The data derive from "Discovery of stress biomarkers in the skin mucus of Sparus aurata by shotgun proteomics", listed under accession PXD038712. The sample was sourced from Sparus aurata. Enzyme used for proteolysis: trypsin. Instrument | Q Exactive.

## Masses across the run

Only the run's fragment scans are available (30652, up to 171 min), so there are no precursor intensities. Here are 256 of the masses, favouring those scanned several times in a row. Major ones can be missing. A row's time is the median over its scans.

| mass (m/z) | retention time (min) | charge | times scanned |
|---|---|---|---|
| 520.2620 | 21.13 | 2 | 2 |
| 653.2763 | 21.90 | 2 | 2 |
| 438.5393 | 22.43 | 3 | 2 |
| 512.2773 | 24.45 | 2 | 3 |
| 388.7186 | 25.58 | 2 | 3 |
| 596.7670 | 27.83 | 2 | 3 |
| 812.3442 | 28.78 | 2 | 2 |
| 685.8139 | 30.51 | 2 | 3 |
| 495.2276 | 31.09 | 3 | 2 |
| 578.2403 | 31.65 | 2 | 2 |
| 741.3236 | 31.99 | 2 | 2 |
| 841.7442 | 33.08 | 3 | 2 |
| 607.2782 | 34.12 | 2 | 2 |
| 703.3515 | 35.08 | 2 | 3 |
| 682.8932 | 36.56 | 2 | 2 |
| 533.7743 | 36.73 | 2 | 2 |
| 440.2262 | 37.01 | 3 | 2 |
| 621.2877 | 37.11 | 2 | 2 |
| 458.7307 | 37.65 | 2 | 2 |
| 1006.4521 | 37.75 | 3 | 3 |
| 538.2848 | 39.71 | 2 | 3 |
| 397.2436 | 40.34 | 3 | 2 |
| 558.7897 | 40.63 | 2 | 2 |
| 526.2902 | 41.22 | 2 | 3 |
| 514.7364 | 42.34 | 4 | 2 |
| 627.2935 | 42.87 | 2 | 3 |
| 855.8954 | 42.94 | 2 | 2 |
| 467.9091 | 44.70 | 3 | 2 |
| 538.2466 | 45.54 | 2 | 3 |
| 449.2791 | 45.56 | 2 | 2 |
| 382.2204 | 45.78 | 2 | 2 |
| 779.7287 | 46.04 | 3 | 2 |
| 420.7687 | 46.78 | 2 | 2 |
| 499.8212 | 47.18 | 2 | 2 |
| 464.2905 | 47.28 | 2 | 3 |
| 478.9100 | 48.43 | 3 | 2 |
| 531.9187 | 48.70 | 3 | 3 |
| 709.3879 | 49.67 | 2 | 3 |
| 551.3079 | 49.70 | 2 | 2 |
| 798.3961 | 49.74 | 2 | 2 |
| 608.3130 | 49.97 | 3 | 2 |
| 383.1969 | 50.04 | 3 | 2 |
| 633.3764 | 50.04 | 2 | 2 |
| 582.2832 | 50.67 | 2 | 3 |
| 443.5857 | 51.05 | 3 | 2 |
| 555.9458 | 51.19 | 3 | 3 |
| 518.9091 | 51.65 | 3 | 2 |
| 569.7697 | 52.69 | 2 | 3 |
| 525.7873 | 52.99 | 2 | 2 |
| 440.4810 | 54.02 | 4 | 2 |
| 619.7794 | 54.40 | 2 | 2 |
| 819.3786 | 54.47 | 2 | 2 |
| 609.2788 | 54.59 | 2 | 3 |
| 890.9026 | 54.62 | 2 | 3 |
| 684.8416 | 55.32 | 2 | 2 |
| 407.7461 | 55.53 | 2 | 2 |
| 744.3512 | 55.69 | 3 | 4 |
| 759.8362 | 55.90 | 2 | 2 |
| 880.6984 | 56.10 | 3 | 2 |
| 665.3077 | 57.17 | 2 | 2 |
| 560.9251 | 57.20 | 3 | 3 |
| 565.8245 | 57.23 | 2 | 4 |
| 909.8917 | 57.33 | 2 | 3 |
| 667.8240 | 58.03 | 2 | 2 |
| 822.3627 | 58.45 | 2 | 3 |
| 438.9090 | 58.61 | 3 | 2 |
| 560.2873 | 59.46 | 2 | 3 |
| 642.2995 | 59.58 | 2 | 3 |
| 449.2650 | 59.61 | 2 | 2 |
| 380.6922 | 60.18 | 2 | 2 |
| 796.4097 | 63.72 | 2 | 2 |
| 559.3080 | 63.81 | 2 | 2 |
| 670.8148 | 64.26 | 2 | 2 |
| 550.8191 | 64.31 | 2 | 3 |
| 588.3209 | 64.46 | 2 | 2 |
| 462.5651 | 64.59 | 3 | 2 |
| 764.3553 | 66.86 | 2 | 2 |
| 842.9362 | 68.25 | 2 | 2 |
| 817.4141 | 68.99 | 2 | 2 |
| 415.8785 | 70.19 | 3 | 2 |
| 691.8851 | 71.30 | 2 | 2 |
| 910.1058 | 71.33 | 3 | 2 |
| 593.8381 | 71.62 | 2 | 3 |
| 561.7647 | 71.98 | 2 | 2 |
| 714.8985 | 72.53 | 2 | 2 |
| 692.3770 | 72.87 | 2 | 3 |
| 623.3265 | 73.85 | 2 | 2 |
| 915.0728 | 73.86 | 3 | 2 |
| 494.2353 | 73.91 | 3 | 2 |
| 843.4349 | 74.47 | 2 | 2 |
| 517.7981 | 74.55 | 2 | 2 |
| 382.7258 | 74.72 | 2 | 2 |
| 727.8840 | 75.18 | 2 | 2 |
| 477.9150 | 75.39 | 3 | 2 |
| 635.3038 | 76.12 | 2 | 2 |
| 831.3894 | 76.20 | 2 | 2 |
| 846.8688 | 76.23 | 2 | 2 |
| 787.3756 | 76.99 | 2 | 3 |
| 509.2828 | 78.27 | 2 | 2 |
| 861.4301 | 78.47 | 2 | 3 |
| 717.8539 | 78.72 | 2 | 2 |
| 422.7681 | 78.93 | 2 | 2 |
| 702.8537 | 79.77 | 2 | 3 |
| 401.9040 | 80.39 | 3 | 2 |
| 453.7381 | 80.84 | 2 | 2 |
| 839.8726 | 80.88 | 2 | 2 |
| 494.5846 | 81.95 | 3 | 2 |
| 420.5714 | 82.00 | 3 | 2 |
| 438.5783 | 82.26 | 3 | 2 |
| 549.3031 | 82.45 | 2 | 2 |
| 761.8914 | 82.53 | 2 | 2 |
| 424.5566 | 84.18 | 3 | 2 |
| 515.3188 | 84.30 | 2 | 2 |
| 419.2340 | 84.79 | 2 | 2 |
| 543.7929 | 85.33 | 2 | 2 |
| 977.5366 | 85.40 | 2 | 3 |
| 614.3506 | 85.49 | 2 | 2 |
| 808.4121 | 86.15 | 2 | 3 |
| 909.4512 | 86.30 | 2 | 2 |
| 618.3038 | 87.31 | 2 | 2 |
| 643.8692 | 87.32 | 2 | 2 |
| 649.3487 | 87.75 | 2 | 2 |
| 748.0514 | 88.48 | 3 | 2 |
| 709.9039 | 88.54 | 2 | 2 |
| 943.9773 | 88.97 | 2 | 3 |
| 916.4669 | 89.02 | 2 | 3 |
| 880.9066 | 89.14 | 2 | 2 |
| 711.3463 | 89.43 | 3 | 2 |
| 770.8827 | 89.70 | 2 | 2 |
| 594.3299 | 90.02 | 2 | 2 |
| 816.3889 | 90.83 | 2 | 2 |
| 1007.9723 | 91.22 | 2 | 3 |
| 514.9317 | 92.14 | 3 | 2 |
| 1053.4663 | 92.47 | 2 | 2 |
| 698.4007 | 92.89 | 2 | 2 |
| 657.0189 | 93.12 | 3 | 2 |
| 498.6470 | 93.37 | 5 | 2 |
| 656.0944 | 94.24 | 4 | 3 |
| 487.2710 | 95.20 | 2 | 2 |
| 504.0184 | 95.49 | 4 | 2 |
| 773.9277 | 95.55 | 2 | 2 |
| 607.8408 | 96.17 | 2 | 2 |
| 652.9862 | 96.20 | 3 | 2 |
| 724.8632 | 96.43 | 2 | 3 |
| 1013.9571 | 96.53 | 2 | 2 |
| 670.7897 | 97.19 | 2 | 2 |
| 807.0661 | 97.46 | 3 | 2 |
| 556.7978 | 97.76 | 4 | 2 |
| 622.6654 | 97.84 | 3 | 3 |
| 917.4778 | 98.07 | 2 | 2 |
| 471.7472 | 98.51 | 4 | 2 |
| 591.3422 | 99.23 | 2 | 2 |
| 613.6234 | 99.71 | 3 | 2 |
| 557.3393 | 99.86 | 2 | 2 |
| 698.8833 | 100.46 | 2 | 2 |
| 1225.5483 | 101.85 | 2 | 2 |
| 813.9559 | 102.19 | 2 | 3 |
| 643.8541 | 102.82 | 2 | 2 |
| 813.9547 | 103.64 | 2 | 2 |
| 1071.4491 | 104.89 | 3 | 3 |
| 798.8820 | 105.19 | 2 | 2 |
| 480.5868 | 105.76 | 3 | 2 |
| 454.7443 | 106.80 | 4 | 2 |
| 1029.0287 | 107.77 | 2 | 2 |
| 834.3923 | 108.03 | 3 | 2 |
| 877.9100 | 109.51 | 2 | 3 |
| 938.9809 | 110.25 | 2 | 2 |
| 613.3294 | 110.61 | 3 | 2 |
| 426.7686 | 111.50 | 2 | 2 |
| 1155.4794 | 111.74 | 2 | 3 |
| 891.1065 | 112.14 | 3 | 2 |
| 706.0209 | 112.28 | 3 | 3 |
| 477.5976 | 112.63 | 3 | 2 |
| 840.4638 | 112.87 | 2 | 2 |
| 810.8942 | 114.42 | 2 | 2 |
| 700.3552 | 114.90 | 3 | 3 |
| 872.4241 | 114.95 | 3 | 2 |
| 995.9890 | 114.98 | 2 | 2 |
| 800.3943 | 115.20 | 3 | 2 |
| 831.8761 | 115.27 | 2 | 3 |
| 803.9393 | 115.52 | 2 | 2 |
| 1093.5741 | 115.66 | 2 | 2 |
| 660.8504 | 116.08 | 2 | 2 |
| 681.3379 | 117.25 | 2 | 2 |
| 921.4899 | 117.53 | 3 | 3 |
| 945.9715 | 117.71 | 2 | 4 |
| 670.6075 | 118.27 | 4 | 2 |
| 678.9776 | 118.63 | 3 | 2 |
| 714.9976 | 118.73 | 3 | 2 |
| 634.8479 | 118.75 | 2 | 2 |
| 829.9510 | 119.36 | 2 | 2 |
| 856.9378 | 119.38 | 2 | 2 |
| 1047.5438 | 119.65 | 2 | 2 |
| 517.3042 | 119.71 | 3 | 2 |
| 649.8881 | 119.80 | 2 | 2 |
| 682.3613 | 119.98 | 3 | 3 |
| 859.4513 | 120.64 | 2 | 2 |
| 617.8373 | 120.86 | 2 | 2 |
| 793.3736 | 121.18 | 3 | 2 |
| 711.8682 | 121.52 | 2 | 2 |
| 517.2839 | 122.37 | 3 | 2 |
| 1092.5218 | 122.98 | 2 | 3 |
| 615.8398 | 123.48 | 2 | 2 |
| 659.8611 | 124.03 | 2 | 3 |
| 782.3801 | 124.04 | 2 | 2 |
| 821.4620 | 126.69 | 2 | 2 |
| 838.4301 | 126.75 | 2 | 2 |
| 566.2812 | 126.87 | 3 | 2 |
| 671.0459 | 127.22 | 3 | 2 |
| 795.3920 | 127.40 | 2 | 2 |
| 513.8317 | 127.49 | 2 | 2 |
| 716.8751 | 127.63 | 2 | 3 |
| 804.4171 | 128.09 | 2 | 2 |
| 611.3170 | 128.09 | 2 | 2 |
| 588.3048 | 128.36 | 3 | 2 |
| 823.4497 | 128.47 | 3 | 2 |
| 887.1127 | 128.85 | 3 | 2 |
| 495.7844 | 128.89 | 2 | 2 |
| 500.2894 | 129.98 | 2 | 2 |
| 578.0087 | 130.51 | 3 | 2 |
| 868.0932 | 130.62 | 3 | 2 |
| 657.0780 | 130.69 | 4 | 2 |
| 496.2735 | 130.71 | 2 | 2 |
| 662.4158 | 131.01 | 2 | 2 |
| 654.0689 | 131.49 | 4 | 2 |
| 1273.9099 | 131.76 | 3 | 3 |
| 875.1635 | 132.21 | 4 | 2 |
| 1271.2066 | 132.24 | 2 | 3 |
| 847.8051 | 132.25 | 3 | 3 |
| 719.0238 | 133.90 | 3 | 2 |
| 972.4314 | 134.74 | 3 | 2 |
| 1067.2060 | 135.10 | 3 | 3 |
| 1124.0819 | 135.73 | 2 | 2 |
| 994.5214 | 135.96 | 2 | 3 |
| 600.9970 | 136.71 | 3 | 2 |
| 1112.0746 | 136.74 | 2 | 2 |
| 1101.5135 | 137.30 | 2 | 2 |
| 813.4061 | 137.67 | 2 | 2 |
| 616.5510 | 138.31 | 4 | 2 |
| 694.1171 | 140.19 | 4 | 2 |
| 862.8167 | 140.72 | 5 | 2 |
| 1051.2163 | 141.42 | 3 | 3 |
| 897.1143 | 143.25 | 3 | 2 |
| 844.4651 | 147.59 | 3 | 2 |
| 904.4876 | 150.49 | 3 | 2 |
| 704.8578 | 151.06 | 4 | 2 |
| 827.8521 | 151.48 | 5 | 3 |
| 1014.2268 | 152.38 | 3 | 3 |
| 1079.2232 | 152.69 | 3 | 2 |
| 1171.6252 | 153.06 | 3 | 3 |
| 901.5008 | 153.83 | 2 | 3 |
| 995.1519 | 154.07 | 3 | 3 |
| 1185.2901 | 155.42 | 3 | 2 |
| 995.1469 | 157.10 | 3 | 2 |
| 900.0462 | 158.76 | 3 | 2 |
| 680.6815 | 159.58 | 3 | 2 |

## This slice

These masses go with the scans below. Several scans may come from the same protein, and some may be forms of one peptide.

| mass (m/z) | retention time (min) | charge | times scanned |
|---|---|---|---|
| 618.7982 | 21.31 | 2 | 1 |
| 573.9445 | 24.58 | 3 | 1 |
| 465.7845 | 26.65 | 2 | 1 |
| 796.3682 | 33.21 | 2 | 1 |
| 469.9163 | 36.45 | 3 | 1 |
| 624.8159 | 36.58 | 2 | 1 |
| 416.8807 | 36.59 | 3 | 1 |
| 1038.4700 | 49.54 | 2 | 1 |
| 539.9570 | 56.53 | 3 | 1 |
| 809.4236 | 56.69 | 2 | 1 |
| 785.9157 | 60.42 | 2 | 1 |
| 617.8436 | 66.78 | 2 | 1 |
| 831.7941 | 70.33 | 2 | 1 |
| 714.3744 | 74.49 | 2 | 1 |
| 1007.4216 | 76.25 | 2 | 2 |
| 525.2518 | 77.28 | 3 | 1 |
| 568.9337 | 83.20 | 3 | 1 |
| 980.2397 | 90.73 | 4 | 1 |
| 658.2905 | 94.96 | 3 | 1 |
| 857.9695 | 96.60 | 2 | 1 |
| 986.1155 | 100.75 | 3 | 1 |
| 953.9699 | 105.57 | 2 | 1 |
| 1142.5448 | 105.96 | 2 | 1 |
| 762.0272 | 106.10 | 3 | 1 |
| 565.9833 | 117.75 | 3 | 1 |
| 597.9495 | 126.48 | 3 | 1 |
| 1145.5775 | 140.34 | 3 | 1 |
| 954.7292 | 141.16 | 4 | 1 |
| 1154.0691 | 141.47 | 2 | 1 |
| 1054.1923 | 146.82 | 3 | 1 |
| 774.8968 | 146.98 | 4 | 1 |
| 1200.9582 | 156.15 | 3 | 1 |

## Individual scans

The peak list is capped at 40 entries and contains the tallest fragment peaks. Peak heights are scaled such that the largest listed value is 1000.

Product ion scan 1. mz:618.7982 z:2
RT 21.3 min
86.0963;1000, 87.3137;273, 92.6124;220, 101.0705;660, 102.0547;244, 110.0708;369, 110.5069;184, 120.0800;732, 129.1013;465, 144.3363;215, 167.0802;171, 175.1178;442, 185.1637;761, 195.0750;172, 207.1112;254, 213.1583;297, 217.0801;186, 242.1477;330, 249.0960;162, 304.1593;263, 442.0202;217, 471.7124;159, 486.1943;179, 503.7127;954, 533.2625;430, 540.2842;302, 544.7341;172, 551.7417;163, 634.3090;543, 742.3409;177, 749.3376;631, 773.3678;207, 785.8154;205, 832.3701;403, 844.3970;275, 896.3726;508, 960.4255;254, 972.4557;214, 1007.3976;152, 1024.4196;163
Peptide: VLQM[Oxidation]DTTQER
Match confidence: confident, 99%
Fragment matches: y1 = 175.12, y2 = 304.16, y4 = 533.26, y5 = 634.31, y6 = 749.34, y7 = 896.37, y8 = 1024.42, b2 = 213.16, y7-CH4SO = 832.37, y8-CH4SO = 960.43, y8-NH3 = 1007.40, y8-H2O(2+) = 503.71, a2 = 185.16, int. DT = 217.08, int. LQ = 242.15, imm L/I = 86.10, imm Q = 101.07, imm E = 102.05

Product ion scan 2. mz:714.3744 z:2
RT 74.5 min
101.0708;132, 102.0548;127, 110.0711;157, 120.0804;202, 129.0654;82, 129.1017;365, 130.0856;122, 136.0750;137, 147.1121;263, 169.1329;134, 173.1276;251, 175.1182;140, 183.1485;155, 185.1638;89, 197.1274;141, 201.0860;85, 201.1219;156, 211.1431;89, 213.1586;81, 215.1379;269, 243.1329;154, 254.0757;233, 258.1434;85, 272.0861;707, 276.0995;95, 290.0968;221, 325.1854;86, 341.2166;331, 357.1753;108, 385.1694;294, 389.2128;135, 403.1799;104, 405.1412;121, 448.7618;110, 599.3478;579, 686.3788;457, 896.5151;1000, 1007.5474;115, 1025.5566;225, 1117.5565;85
Peptide: DSSIEPISPLNQK
Match confidence: confident, 99%
Fragment matches: y1 = 147.11, y3 = 389.21, y5 = 599.35, y6 = 686.38, y8 = 896.52, y8(2+) = 448.76, y9 = 1025.56, b3 = 290.10, b4 = 403.18, y1-H2O = 129.10, y1-NH3 = 130.09, y2-NH3 = 258.14, y9-H2O = 1007.55, b3-H2O = 272.09, b4-H2O = 385.17, int. SI-CO = 173.13, int. PI-CO = 183.15, int. SI = 201.12, int. PI = 211.14, int. IE-CO = 215.14, int. IE = 243.13, int. PLN = 325.19, imm Q = 101.07, imm E = 102.05

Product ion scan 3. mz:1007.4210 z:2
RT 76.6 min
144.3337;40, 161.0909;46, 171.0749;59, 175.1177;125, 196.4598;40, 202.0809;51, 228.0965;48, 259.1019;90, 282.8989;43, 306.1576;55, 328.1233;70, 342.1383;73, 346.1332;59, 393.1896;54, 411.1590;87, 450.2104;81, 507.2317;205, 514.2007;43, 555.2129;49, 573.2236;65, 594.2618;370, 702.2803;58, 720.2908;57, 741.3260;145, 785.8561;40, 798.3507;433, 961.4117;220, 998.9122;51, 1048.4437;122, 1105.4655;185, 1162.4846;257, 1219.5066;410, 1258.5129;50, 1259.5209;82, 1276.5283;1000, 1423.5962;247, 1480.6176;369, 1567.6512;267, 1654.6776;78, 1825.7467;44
Peptide: no confident match

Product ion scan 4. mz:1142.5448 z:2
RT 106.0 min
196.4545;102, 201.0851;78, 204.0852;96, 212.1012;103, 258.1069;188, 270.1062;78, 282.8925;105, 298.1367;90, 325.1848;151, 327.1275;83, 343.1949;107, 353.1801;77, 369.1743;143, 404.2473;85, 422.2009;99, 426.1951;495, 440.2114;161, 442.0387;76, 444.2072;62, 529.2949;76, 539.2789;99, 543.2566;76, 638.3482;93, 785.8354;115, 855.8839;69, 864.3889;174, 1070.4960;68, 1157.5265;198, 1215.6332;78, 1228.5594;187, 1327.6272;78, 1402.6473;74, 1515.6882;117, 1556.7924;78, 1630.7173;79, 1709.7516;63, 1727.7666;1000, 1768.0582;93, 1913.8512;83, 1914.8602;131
Peptide: EAGISVPDGMVASSSEEAYSVAK
Match confidence: fairly confident, 90%
Fragment matches: y4 = 404.25, y6 = 638.35, y10 = 1070.50, y11 = 1157.53, y12 = 1228.56, y13 = 1327.63, y15 = 1515.69, y16 = 1630.72, y17 = 1727.77, y17(2+) = 864.39, y19 = 1913.85, b2 = 201.09, b3 = 258.11, y17-H2O = 1709.75, b4-H2O = 353.18, b5-H2O = 440.21, b6-H2O = 539.28, int. PDG = 270.11, int. VPDG = 369.17, y19 13C = 1914.86

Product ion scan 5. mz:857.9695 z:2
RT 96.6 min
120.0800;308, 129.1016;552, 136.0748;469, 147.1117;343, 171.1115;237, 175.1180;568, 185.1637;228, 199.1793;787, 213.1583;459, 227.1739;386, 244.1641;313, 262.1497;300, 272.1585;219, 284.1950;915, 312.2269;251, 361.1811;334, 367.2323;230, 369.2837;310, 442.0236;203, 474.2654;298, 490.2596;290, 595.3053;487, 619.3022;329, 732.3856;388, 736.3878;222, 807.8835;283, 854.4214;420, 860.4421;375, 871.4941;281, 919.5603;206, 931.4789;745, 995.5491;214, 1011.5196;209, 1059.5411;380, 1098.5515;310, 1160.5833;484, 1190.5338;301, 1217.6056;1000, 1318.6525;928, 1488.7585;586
Peptide: LIGLTGTQAQIEEVSR
Match confidence: confident, 99%
Fragment matches: y1 = 175.12, y2 = 262.15, y4 = 490.26, y5 = 619.30, y6 = 732.39, y7 = 860.44, y8 = 931.48, y9 = 1059.54, y10 = 1160.58, y11 = 1217.61, y12 = 1318.65, y14 = 1488.76, b2 = 227.17, b3 = 284.20, a2 = 199.18, int. IG = 171.11, int. GLT = 272.16

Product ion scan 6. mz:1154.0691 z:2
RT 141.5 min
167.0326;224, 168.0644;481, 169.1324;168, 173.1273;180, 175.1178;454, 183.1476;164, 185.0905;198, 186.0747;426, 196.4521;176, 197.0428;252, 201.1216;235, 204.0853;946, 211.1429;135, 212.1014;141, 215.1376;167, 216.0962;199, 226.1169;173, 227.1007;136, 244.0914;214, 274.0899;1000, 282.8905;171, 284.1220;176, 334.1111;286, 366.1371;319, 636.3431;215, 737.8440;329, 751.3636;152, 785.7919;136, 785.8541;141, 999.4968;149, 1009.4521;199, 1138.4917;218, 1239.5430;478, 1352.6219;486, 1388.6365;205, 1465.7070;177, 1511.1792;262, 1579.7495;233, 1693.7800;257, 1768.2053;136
Peptide: SVNEALNNLLTEEEDYQGLR
Match confidence: fairly confident, 90%
Fragment matches: y1 = 175.12, y5 = 636.34, y6 = 751.36, y8 = 1009.45, y9 = 1138.49, y10 = 1239.54, y11 = 1352.62, y12 = 1465.71, y13 = 1579.75, y14 = 1693.78, b3-NH3 = 284.12

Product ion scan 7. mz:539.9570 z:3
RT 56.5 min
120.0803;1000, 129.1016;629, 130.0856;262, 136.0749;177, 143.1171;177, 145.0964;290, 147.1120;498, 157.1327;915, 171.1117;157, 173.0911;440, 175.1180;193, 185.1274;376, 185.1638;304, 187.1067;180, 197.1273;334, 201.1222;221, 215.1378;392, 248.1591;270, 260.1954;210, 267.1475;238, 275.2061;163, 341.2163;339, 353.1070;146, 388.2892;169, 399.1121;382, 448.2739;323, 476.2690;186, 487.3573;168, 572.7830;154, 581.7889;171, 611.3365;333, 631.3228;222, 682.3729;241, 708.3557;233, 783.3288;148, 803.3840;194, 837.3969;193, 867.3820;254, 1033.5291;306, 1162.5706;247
Peptide: ALTAVEGDC[Carbamidomethyl]DVVLKK
Match confidence: confident, 99%
Fragment matches: y1 = 147.11, y2 = 275.21, y3 = 388.29, y4 = 487.36, y9 = 1033.53, y10 = 1162.57, y10(2+) = 581.79, y11(2+) = 631.32, b2 = 185.13, y1-H2O = 129.10, y1-NH3 = 130.09, y10-H2O(2+) = 572.78, y13-H2O(2+) = 708.36, a2 = 157.13

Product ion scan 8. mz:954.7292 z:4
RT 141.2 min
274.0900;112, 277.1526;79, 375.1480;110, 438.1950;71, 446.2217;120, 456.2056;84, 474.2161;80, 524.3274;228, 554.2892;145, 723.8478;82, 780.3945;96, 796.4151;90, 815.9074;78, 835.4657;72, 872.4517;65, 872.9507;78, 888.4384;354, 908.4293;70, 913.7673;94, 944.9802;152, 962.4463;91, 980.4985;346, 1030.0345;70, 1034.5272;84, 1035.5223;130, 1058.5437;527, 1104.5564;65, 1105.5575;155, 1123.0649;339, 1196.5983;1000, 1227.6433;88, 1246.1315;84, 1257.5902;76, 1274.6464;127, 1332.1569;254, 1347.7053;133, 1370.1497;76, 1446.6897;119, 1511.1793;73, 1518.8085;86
Peptide: LEPGTANLPLAPQSNGDAYYLAIGGGVAEHNWNHIR
Match confidence: tentative, 60%
Fragment matches: y13 = 1446.69, y13(2+) = 723.85, y14(2+) = 780.39, y15(2+) = 815.91, y16(2+) = 872.45, y18(2+) = 1035.52, y23(2+) = 1257.59, y25(2+) = 1370.15, y25(3+) = 913.77, b8 = 796.42, y17-H2O(2+) = 944.98, y16(2+) 13C = 872.95

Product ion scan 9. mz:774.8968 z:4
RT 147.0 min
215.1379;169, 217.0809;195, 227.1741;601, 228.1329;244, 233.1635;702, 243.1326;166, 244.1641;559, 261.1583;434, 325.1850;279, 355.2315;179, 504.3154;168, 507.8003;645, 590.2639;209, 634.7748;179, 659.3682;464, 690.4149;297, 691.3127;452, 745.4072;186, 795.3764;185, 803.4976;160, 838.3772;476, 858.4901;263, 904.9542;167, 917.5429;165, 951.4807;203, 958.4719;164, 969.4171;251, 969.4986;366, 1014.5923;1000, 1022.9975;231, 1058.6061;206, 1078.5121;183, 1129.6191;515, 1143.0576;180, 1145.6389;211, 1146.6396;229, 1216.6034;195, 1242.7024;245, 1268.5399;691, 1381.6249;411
Peptide: LLEMNLVHAPQVADAILGNQMFTHYDR
Match confidence: fairly confident, 90%
Fragment matches: y4 = 590.26, y5 = 691.31, y6 = 838.38, y7 = 969.42, y10 = 1268.54, y10(2+) = 634.77, y11 = 1381.62, b2 = 227.17, int. PQV = 325.19, int. AILG = 355.23

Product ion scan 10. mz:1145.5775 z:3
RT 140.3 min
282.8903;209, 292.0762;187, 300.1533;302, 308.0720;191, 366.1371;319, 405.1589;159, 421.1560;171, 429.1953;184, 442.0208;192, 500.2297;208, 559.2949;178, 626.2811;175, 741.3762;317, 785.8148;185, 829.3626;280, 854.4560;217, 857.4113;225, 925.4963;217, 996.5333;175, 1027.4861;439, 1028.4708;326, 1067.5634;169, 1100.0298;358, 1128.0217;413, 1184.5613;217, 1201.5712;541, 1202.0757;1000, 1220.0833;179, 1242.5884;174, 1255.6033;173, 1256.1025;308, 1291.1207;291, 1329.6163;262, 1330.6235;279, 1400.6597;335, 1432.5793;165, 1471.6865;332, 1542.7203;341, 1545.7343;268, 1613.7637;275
Peptide: IADLEAQLAAALGGSPNTQAAAASTLAQSHEEAEK
Match confidence: fairly confident, 90%
Fragment matches: y7 = 829.36, y9 = 1028.47, y11 = 1242.59, y12 = 1329.62, y13 = 1400.66, y14 = 1471.69, y15 = 1542.72, y16 = 1613.76, y20(2+) = 1027.49, y23(2+) = 1128.02, y24(2+) = 1184.56, y25(2+) = 1220.08, y26(2+) = 1255.60, y27(2+) = 1291.12, b3 = 300.15, b7 = 741.38, b8 = 854.46, b9 = 925.50, b10 = 996.53, b11 = 1067.56, int. ADLE = 429.20, y26(2+) 13C = 1256.10, y12 13C = 1330.62

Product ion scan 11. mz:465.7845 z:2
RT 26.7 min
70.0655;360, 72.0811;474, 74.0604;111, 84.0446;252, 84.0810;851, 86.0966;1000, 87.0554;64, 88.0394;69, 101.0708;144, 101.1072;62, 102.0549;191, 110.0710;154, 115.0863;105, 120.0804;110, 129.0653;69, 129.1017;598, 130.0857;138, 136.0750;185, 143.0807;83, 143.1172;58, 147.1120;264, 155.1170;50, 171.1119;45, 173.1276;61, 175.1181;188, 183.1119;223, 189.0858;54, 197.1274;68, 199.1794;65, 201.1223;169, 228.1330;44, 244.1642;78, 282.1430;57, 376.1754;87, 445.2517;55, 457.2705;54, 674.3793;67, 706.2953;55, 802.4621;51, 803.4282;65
Peptide: KAESLAALK
Match confidence: leaning, 75%
Fragment matches: y1 = 147.11, y8 = 802.46, y1-H2O = 129.10, y1-NH3 = 130.09, b2-NH3 = 183.11, a1 = 101.11, precursor-NH3(2+) = 457.27, imm E-H2O = 84.04, imm K-NH3 = 84.08, imm L/I = 86.10, imm E = 102.05

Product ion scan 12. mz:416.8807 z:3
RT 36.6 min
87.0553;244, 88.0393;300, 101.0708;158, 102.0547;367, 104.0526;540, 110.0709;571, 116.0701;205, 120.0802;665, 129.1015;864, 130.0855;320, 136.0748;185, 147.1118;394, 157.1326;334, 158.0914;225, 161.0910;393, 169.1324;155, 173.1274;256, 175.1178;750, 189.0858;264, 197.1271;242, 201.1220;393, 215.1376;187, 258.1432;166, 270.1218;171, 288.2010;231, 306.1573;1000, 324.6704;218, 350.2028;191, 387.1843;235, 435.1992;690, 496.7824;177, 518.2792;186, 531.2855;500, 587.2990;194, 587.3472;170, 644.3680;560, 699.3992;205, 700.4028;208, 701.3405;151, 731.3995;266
Peptide: KLETDNLEMR
Match confidence: confident, 99%
Fragment matches: y1 = 175.12, y2 = 306.16, y3 = 435.20, b5 = 587.30, b6 = 701.34, y1-NH3 = 158.09, imm N = 87.06, imm D = 88.04, imm E = 102.05, imm M = 104.05

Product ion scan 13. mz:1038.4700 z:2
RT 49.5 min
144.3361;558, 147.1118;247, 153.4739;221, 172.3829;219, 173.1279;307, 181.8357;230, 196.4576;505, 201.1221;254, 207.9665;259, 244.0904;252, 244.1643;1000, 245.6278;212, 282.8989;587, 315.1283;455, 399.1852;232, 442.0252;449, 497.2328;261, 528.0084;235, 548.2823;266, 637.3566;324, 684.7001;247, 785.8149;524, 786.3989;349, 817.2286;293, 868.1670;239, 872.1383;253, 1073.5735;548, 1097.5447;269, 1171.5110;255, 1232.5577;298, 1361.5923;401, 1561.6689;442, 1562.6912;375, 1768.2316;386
Peptide: TVDQAAEESEETEDQAVPK
Match confidence: fairly confident, 90%
Fragment matches: y1 = 147.11, y2 = 244.16, y7 = 786.40, y11 = 1232.56, y12 = 1361.59, y14 = 1561.67, b2 = 201.12, b5-H2O = 497.23, a2 = 173.13, int. DQA = 315.13

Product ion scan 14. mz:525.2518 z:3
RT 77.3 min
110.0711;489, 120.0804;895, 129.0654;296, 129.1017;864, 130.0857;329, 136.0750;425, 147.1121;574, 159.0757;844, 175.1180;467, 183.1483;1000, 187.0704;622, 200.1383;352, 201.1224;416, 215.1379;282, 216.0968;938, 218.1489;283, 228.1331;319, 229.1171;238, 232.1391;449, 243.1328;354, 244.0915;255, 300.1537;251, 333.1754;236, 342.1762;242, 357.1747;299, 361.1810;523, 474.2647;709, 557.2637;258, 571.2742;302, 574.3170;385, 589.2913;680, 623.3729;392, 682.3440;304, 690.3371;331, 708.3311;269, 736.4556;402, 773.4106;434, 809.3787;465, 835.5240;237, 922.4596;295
Peptide: DALENLNNTDIEGR
Match confidence: confident, 99%
Fragment matches: y1 = 175.12, y2 = 232.14, y3 = 361.18, y4 = 474.26, y5 = 589.29, y6 = 690.34, b2 = 187.07, b3 = 300.15, a2 = 159.08, int. NLN = 342.18, int. LEN = 357.17

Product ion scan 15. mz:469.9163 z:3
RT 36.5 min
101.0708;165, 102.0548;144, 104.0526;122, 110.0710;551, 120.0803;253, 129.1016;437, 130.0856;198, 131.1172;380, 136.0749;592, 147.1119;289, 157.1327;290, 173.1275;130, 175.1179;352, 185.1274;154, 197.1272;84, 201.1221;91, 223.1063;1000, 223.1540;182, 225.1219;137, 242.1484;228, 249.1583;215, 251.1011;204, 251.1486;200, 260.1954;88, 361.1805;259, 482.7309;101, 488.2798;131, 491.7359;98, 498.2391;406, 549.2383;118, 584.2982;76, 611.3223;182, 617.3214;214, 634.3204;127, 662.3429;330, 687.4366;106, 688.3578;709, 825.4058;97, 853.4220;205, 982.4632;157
Peptide: LQALENQIHGER
Match confidence: confident, 99%
Fragment matches: y1 = 175.12, y3 = 361.18, y4 = 498.24, y5 = 611.32, y7 = 853.42, y8 = 982.46, y8(2+) = 491.74, b2 = 242.15, y8-H2O(2+) = 482.73, b2-NH3 = 225.12, imm Q = 101.07, imm E = 102.05, imm H = 110.07

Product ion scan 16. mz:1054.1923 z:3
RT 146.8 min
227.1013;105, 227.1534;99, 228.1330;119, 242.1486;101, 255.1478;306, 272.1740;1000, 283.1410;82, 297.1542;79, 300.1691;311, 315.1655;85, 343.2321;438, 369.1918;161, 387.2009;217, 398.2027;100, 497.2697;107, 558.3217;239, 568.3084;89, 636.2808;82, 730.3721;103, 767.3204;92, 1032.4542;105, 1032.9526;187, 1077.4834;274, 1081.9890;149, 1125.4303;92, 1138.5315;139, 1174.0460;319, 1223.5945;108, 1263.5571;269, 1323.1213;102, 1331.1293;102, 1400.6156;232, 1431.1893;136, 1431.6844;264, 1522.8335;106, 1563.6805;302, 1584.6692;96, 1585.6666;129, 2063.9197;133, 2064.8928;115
Peptide: WISLNTVALVTDNAVYHWSMEGDSQPVK
Match confidence: fairly confident, 90%
Fragment matches: y3 = 343.23, y5 = 558.32, y7 = 730.37, y10 = 1077.48, y11 = 1263.56, y12 = 1400.62, y13 = 1563.68, y18 = 2063.92, y18(2+) = 1032.45, y19(2+) = 1081.99, y20(2+) = 1138.53, y21(2+) = 1174.05, y24(2+) = 1331.13, y26(2+) = 1431.19, b2 = 300.17, b3 = 387.20, b3-H2O = 369.19, a2 = 272.17, int. LN = 228.13, int. SLN-H2O = 297.15, int. SLN = 315.17, y18(2+) 13C = 1032.95, y26(2+) 13C = 1431.68

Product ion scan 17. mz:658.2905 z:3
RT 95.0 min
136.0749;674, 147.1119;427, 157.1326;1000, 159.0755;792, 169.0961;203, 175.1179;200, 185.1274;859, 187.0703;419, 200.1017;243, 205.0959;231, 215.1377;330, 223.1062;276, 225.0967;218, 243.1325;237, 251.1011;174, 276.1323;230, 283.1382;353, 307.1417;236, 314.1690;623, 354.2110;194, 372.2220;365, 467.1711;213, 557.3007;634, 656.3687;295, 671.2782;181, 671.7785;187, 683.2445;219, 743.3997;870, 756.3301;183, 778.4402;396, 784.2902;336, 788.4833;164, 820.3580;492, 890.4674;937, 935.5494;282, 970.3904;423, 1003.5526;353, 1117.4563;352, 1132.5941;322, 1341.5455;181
Peptide: DAFGAAVSHFSVTSEC[Carbamidomethyl]C[Carbamidomethyl]K
Match confidence: confident, 99%
Fragment matches: y1 = 147.11, y2 = 307.14, y3 = 467.17, y5 = 683.24, y6 = 784.29, y8 = 970.39, y9 = 1117.46, y11 = 1341.55, y11(2+) = 671.28, y13(2+) = 756.33, y15(2+) = 820.36, b2 = 187.07, a2 = 159.08, int. GAA = 200.10, int. AFG = 276.13, y11(2+) 13C = 671.78
Further peaks fit a co-eluting peptide: AIELFSVGQGPAK, 2+, precursor 658.86. Ions: b2 = 185.13, b3 = 314.17, y4 = 372.22, y6 = 557.30, y7 = 656.37, y8 = 743.40, y9 = 890.47, y10 = 1003.55, y11 = 1132.59

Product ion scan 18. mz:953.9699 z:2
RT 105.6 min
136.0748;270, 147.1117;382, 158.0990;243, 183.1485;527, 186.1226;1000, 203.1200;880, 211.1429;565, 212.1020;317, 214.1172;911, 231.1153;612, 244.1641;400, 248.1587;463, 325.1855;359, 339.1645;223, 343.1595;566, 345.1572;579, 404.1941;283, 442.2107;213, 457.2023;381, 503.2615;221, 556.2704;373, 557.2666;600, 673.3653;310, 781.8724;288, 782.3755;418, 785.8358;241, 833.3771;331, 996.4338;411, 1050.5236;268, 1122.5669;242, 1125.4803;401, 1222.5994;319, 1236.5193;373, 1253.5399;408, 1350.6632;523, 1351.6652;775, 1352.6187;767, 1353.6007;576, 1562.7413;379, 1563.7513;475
Peptide: none found

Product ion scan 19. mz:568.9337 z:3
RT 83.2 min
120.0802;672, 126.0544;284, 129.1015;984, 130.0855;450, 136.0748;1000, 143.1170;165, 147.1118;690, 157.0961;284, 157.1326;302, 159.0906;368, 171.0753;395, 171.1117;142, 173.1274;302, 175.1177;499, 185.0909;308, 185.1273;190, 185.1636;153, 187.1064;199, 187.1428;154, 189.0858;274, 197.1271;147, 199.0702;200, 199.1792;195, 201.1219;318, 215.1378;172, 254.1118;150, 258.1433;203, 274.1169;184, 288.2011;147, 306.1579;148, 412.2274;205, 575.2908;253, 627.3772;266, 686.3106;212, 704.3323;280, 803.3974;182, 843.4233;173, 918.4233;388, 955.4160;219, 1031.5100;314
Peptide: ESPSSWLDVEYHQK
Match confidence: confident, 99%
Fragment matches: y1 = 147.11, y3 = 412.23, y4 = 575.29, y5 = 704.33, y6 = 803.40, y7 = 918.42, y8 = 1031.51, y1-H2O = 129.10, y1-NH3 = 130.09, y2-NH3 = 258.14, b2-H2O = 199.07, a2 = 189.09, int. PSSWLD = 686.31, imm Y = 136.07, imm W = 159.09

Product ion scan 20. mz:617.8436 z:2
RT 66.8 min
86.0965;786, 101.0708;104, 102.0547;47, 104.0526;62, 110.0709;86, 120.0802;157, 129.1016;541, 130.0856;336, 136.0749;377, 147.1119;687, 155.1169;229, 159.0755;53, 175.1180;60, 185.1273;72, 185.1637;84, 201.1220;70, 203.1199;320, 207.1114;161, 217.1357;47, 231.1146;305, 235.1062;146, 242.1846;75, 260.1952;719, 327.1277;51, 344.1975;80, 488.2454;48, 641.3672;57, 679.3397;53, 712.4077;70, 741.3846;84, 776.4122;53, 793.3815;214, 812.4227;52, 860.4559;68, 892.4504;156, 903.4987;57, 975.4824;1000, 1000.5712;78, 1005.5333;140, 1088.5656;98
Peptide: YALNRIEDIK
Match confidence: fairly confident, 90%
Fragment matches: y1 = 147.11, y2 = 260.20, y8 = 1000.57, b2 = 235.11, b7 = 860.46, b8 = 975.48, b8(2+) = 488.25, b9 = 1088.57, y1-H2O = 129.10, y1-NH3 = 130.09, y2-H2O = 242.18, a2 = 207.11, int. AL = 185.13, imm L/I = 86.10, imm E = 102.05, imm Y = 136.07
Further peaks fit a co-eluting peptide: VMLVNSMNTVK, 2+, precursor 618.33. Ions: b2 = 231.11, b3 = 344.20, y6 = 679.34, y7 = 793.38, y8 = 892.45, y9 = 1005.53

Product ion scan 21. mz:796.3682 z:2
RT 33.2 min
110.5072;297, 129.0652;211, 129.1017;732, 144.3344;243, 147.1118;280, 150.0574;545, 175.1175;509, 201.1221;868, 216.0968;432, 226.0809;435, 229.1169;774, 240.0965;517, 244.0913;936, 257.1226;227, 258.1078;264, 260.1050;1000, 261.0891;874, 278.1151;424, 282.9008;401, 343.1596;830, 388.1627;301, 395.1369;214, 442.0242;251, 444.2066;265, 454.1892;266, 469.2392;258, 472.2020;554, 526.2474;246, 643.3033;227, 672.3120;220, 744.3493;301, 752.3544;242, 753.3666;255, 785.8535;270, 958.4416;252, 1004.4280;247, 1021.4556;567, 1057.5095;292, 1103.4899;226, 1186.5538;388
Peptide: VENEVTKQEEQQM
Match confidence: confident, 99%
Fragment matches: y1 = 150.06, y2 = 278.12, y8 = 1021.46, b2 = 229.12, b3 = 343.16, b4 = 472.20, b6 = 672.31, b9 = 1057.51, b10 = 1186.55, y2-H2O = 260.11, y2-NH3 = 261.09, y3-H2O = 388.16, y8-NH3 = 1004.43, y9-NH3 = 1103.49, b4-H2O = 454.19, a2 = 201.12, a4 = 444.21, int. EN-CO = 216.10, int. EN-H2O = 226.08, int. QE-H2O = 240.10, int. EN = 244.09, int. QQ = 257.12, int. QE = 258.11

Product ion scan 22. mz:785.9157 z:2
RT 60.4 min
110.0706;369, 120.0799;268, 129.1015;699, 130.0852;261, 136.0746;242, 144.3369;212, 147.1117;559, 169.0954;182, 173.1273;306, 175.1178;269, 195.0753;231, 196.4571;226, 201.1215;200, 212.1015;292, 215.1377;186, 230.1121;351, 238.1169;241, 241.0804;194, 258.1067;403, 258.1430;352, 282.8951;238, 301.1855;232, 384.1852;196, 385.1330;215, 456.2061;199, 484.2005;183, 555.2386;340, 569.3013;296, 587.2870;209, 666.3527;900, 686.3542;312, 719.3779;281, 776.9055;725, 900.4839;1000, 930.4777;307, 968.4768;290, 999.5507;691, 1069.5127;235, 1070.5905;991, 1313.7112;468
Peptide: QESGVAVLTVNNPSR
Match confidence: confident, 99%
Fragment matches: y1 = 175.12, y5 = 587.29, y6 = 686.35, y8 = 900.48, y9 = 999.55, y10 = 1070.59, y13 = 1313.71, b2 = 258.11, b2-NH3 = 241.08, b4-NH3 = 385.13, b5-NH3 = 484.20, b6-NH3 = 555.24, a2 = 230.11, precursor-H2O(2+) = 776.91, int. TV-CO = 173.13, int. TV = 201.12, int. NP = 212.10, int. LT = 215.14

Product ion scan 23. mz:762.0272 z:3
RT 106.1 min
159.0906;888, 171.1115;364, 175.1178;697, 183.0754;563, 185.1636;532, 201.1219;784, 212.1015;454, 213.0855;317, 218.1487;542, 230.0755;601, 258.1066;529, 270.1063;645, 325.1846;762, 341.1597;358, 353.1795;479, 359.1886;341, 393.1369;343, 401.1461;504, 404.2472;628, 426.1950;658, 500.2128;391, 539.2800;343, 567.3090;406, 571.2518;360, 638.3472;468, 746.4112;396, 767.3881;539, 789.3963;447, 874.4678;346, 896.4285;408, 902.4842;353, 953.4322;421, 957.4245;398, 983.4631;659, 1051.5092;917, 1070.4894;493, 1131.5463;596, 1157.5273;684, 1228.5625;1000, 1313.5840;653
Same neutral mass as scan 4, at another charge and at about the same time. Shared peaks include that scan's b3, y4, y6, y10, y11 and y12.
Peptide: EAGISVPDGMVASSSEEAYSVAK
Match confidence: confident, 99%
Fragment matches: y2 = 218.15, y4 = 404.25, y5 = 567.31, y6 = 638.35, y7 = 767.39, y8 = 896.43, y9 = 983.46, y10 = 1070.49, y11 = 1157.53, y12 = 1228.56, b3 = 258.11, b10 = 957.42, y2-NH3 = 201.12, b2-H2O = 183.08, b4-H2O = 353.18, b6-H2O = 539.28, int. GI = 171.11, int. PD = 213.09, int. PDG = 270.11, int. PDGM = 401.15, int. PDGMV = 500.21, int. PDGMVA = 571.25

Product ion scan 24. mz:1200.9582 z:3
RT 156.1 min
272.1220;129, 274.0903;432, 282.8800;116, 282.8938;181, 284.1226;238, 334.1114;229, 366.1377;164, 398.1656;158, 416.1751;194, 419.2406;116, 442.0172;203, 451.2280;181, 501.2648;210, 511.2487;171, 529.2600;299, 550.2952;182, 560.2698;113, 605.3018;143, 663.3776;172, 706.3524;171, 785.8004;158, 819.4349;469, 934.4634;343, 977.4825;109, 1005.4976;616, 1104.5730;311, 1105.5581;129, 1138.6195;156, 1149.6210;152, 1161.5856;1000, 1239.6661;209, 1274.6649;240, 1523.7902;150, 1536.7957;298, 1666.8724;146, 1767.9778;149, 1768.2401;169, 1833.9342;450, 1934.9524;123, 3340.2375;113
Peptide: GSAEALPPGAQVLTFQVTPADYLLGVADLTGELMR
Match confidence: fairly confident, 90%
Fragment matches: y3 = 419.24, y5 = 605.30, y6 = 706.35, y7 = 819.43, y8 = 934.46, y9 = 1005.50, y10 = 1104.57, y11 = 1161.59, y12 = 1274.66, y17 = 1833.93, y29(2+) = 1536.80, b5 = 416.18, b6 = 529.26, b17 = 1666.87, b5-H2O = 398.17, b6-H2O = 511.25, a6 = 501.26, int. AEA = 272.12, int. PAD = 284.12, int. PPGAQ = 451.23, int. PPGAQV = 550.30, int. PADYL = 560.27

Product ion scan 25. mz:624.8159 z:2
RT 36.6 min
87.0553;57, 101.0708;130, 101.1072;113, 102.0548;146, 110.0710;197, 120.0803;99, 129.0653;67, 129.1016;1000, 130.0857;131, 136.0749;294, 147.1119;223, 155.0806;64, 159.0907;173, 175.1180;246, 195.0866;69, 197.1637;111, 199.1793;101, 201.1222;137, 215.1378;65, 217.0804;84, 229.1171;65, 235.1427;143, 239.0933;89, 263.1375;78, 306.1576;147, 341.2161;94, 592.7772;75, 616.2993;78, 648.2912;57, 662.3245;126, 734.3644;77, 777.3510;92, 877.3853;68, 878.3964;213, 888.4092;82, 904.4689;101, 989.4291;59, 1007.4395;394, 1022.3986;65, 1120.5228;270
Peptide: KLETDNLEMR
Match confidence: confident, 99%
Fragment matches: y1 = 175.12, y2 = 306.16, y5 = 662.32, y6 = 777.35, y7 = 878.40, y8 = 1007.44, y9 = 1120.52, y8-H2O = 989.43, a1 = 101.11, precursor-NH3(2+) = 616.30, imm N = 87.06, imm E = 102.05

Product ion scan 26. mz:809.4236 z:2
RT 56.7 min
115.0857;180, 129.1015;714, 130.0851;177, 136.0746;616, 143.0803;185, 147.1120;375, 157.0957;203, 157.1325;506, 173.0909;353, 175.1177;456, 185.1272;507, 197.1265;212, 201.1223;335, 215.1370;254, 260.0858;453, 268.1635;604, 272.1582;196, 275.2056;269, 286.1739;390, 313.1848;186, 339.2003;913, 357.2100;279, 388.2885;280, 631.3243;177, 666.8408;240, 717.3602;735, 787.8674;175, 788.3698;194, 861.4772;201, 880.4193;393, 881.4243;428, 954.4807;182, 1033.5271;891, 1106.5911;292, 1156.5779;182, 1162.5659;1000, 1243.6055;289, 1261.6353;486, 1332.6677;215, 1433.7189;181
The same neutral mass as scan 7, in a different charge state and at about the same time. The peaks in common include that scan's b2, y1, y2, y3, y9, y10 and y11(2+).
Peptide: ALTAVEGDC[Carbamidomethyl]DVVLKK
Match confidence: fairly confident, 90%
Fragment matches: y1 = 147.11, y2 = 275.21, y3 = 388.29, y7 = 861.48, y9 = 1033.53, y10 = 1162.57, y11 = 1261.64, y11(2+) = 631.32, y12 = 1332.67, y12(2+) = 666.84, y13 = 1433.72, y13(2+) = 717.36, b2 = 185.13, b3 = 286.17, b4 = 357.21, y1-H2O = 129.10, y1-NH3 = 130.09, b3-H2O = 268.16, b4-H2O = 339.20, a2 = 157.13, int. TA = 173.09, int. LT-H2O = 197.13, int. LT = 215.14, int. TAV = 272.16

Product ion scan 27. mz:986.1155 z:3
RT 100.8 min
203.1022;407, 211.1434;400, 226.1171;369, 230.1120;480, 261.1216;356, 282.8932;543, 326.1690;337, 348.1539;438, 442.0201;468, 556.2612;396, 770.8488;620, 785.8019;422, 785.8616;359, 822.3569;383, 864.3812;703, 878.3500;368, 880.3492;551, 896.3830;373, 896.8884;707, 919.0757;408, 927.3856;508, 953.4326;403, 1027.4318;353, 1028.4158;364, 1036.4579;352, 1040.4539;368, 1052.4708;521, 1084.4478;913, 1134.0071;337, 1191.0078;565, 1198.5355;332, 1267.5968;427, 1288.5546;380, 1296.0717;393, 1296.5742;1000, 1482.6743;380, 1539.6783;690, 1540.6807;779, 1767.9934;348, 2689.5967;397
Peptide: no reliable match

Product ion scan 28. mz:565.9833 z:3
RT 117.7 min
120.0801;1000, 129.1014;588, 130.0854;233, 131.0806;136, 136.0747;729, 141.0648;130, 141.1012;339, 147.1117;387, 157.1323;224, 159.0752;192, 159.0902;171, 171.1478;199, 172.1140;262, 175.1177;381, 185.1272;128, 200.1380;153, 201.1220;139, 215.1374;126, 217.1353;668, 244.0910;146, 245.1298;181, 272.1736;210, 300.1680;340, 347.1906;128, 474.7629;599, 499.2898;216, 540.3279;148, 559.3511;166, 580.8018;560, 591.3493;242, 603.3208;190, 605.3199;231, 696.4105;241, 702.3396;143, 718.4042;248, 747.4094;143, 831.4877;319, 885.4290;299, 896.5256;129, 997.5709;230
Peptide: ASENIALTSLHTLGLR
Match confidence: fairly confident, 90%
Fragment matches: y1 = 175.12, y5 = 559.35, y6 = 696.41, y8 = 896.53, y9 = 997.57, y9(2+) = 499.29, y11(2+) = 591.35, b2 = 159.08, b2-H2O = 141.06, a2 = 131.08

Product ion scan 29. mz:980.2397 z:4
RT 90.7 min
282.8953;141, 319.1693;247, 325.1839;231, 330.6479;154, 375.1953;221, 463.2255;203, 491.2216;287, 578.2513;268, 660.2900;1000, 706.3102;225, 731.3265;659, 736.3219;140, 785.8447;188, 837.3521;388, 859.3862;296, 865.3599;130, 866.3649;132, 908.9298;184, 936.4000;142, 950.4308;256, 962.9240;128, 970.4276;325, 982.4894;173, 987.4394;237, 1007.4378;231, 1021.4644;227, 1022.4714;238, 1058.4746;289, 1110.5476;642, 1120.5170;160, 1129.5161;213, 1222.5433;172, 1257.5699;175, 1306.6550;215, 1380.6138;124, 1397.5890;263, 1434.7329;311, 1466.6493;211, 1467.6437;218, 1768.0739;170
Peptide: TSTVVTQHQQPVQPTPMQNRSSILQAAQQAPEDSGR at M+2
Match confidence: leaning, 70%
Not ruled out: TSTVVTQHQQPVQPTPMQN[Deamidated]RSSILQAAQQAPEDSGR at M+1 [doubtful, 15%]
Fragment matches, assuming the first: y3 = 319.17, y6 = 660.29, y6(2+) = 330.65, y7 = 731.33, y8 = 859.39, y9 = 987.44, y10 = 1058.47, y11 = 1129.52, y12 = 1257.57, b9 = 982.49, b10 = 1110.55, b12 = 1306.66, b13 = 1434.73, y9-NH3 = 970.43, int. QPV = 325.18

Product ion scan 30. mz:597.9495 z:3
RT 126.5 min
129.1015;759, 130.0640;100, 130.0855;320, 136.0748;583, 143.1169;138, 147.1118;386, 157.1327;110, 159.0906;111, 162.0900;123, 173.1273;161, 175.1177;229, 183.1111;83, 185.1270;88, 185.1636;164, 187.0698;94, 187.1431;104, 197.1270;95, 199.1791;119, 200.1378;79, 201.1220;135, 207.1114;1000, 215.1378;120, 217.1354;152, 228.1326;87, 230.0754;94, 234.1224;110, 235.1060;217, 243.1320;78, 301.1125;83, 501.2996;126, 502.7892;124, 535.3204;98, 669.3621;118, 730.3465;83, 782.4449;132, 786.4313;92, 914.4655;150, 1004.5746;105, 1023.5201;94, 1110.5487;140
Peptide: SFADNFSSYTHFLQK
Match confidence: fairly confident, 90%
Fragment matches: y1 = 147.11, y4 = 535.32, y8 = 1023.52, y9 = 1110.55, b2 = 235.11, y1-H2O = 129.10, y1-NH3 = 130.09, a2 = 207.11, int. ADN = 301.11, imm Y = 136.07

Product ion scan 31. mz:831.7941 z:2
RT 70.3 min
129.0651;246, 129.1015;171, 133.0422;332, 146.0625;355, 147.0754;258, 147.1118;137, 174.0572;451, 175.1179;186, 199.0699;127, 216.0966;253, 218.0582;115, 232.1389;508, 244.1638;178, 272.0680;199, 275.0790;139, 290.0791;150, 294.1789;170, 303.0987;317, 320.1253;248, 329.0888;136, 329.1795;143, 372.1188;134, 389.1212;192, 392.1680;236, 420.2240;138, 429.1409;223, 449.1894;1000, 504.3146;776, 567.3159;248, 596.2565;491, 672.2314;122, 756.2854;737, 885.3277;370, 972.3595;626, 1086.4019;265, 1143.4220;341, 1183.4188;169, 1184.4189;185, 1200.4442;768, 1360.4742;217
Peptide: [Acetyl]-MEC[Carbamidomethyl]GGNSEC[Carbamidomethyl]FGC[Carbamidomethyl]GR
Match confidence: confident, 99%
Fragment matches: y1 = 175.12, y2 = 232.14, y3 = 392.17, y4 = 449.19, y5 = 596.26, y6 = 756.29, y7 = 885.33, y8 = 972.36, y9 = 1086.40, y10 = 1143.42, y11 = 1200.44, y12 = 1360.47, b1 = 174.06, b2 = 303.10, y11-NH3 = 1183.42, y12-NH3(2+) = 672.23, a1 = 146.06, int. C[Carbamidomethyl]G = 218.06, int. EC[Carbamidomethyl]-H2O = 272.07, int. C[Carbamidomethyl]GG = 275.08, int. EC[Carbamidomethyl] = 290.08, int. C[Carbamidomethyl]GGN = 389.12, imm C(cam) = 133.04, y11-NH3 13C = 1184.42

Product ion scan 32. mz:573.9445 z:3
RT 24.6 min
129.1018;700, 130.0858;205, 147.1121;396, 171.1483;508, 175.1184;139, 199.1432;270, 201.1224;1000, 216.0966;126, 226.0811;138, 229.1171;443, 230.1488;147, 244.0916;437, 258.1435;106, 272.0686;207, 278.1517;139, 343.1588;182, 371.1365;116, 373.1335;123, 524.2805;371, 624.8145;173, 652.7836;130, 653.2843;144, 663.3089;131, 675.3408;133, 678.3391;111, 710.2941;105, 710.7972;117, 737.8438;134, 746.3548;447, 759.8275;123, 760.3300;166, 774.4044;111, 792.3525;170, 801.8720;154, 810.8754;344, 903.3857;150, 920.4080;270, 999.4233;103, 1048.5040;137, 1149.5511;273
Compared with scan 21, this peptide measures about 128.09 Da heavier. The peaks in common include scan 21's b2 and b3. Shifted by that mass: that scan's y1 to 278.15 (y2 here), y8 to 1149.55 (y9 here).
Peptide: VENEVTKQEEQQMK
Match confidence: confident, 99%
Fragment matches: y1 = 147.11, y2 = 278.15, y5 = 663.31, y6 = 792.35, y7 = 920.41, y8 = 1048.50, y9 = 1149.55, y10(2+) = 624.81, y12(2+) = 746.35, y13(2+) = 810.88, b2 = 229.12, b3 = 343.16, y1-H2O = 129.10, y1-NH3 = 130.09, y7-NH3 = 903.39, y12-NH3(2+) = 737.84, y13-H2O(2+) = 801.87, a2 = 201.12, int. EN-CO = 216.10, int. EN-H2O = 226.08, int. TK = 230.15, int. EN = 244.09, int. ENE = 373.13

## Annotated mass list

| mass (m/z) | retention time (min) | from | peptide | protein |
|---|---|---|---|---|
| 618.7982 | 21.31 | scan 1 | VLQM[Oxidation]DTTQER | crybg1a |
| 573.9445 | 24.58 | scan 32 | VENEVTKQEEQQMK | crybg1a |
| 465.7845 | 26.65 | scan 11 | KAESLAALK (uncertain) | SRRT, if the peptide is right |
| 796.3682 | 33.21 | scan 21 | VENEVTKQEEQQM | crybg1a |
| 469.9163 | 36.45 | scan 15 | LQALENQIHGER | DCTN3 |
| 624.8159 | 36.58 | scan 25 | KLETDNLEMR | DCTN3 |
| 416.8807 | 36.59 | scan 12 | KLETDNLEMR | DCTN3 |
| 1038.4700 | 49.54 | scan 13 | TVDQAAEESEETEDQAVPK | LYAR |
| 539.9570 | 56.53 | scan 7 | ALTAVEGDC[Carbamidomethyl]DVVLKK | Alpha-2-HS-glycoprotein 2 (A0A671UQD9) |
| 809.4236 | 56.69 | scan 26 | ALTAVEGDC[Carbamidomethyl]DVVLKK | Alpha-2-HS-glycoprotein 2 (A0A671UQD9) |
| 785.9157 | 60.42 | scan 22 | QESGVAVLTVNNPSR | ECHDC1 |
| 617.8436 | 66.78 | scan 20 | YALNRIEDIK | Alpha-2-HS-glycoprotein 2 (A0A671UQD9) |
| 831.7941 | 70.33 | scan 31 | [Acetyl]-MEC[Carbamidomethyl]GGNSEC[Carbamidomethyl]FGC[Carbamidomethyl]GR | ZCCHC13 |
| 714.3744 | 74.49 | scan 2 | DSSIEPISPLNQK | PPP1R21 |
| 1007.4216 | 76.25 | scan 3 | unassigned | - |
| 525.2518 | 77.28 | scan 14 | DALENLNNTDIEGR | ncl |
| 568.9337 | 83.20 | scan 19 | ESPSSWLDVEYHQK | crybg1a |
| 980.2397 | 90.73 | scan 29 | TSTVVTQHQQPVQPTPMQNRSSILQAAQQAPEDSGR at M+2 (uncertain) | PDLIM7 |
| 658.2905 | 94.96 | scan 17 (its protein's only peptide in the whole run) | DAFGAAVSHFSVTSEC[Carbamidomethyl]C[Carbamidomethyl]K | GTPase IMAP family member 9-like (A0A671TQK0) (rests on one peptide) |
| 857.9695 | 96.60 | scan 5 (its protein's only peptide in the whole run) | LIGLTGTQAQIEEVSR | SCO1 (rests on one peptide) |
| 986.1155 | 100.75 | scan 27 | unassigned | - |
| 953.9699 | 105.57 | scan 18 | unassigned | - |
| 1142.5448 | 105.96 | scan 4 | EAGISVPDGMVASSSEEAYSVAK | SUCLA2 |
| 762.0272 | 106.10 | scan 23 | EAGISVPDGMVASSSEEAYSVAK | SUCLA2 |
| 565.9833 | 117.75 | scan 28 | ASENIALTSLHTLGLR | Eosinophil peroxidase-like (A0A671V1D3) |
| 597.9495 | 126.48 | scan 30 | SFADNFSSYTHFLQK | PPP1R21 |
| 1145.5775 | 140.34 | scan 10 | IADLEAQLAAALGGSPNTQAAAASTLAQSHEEAEK | PPP1R21 |
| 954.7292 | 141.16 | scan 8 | LEPGTANLPLAPQSNGDAYYLAIGGGVAEHNWNHIR (uncertain) | SARDH, if the peptide is right |
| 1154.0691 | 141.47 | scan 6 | SVNEALNNLLTEEEDYQGLR | a variant or close relative of cltca |
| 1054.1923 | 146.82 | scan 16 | WISLNTVALVTDNAVYHWSMEGDSQPVK | cltca |
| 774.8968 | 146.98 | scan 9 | LLEMNLVHAPQVADAILGNQMFTHYDR | a variant or close relative of cltca |
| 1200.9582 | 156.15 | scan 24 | GSAEALPPGAQVLTFQVTPADYLLGVADLTGELMR | TSNAX |

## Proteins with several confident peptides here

- Scans 1, 19, 21 and 32: 4 peptides of Crystallin beta-gamma domain containing 1a (crybg1a, A0A671W128). These scans cover residues 370-383, 544-553 and 1634-1647 of its 2667 residues.
- Scans 2, 10 and 30: 3 peptides of Protein phosphatase 1 regulatory subunit 21 (PPP1R21, A0A671YQL8). These scans cover residues 288-300, 342-356 and 600-634 of its 786 residues.
- Scans 6, 9 and 16: 3 peptides of Clathrin heavy chain (cltca, A0A671V0B5) or of its close relatives.
- Scans 7, 20 and 26: 2 peptides of Alpha-2-HS-glycoprotein 2 (LOC115571884, A0A671UQD9). These scans cover residues 144-153 and 192-206 of its 467 residues.
- Scans 12, 15 and 25: 2 peptides of Dynactin 3 (p22) (DCTN3, A0A671VMD5). These scans cover residues 4-25 of its 187 residues.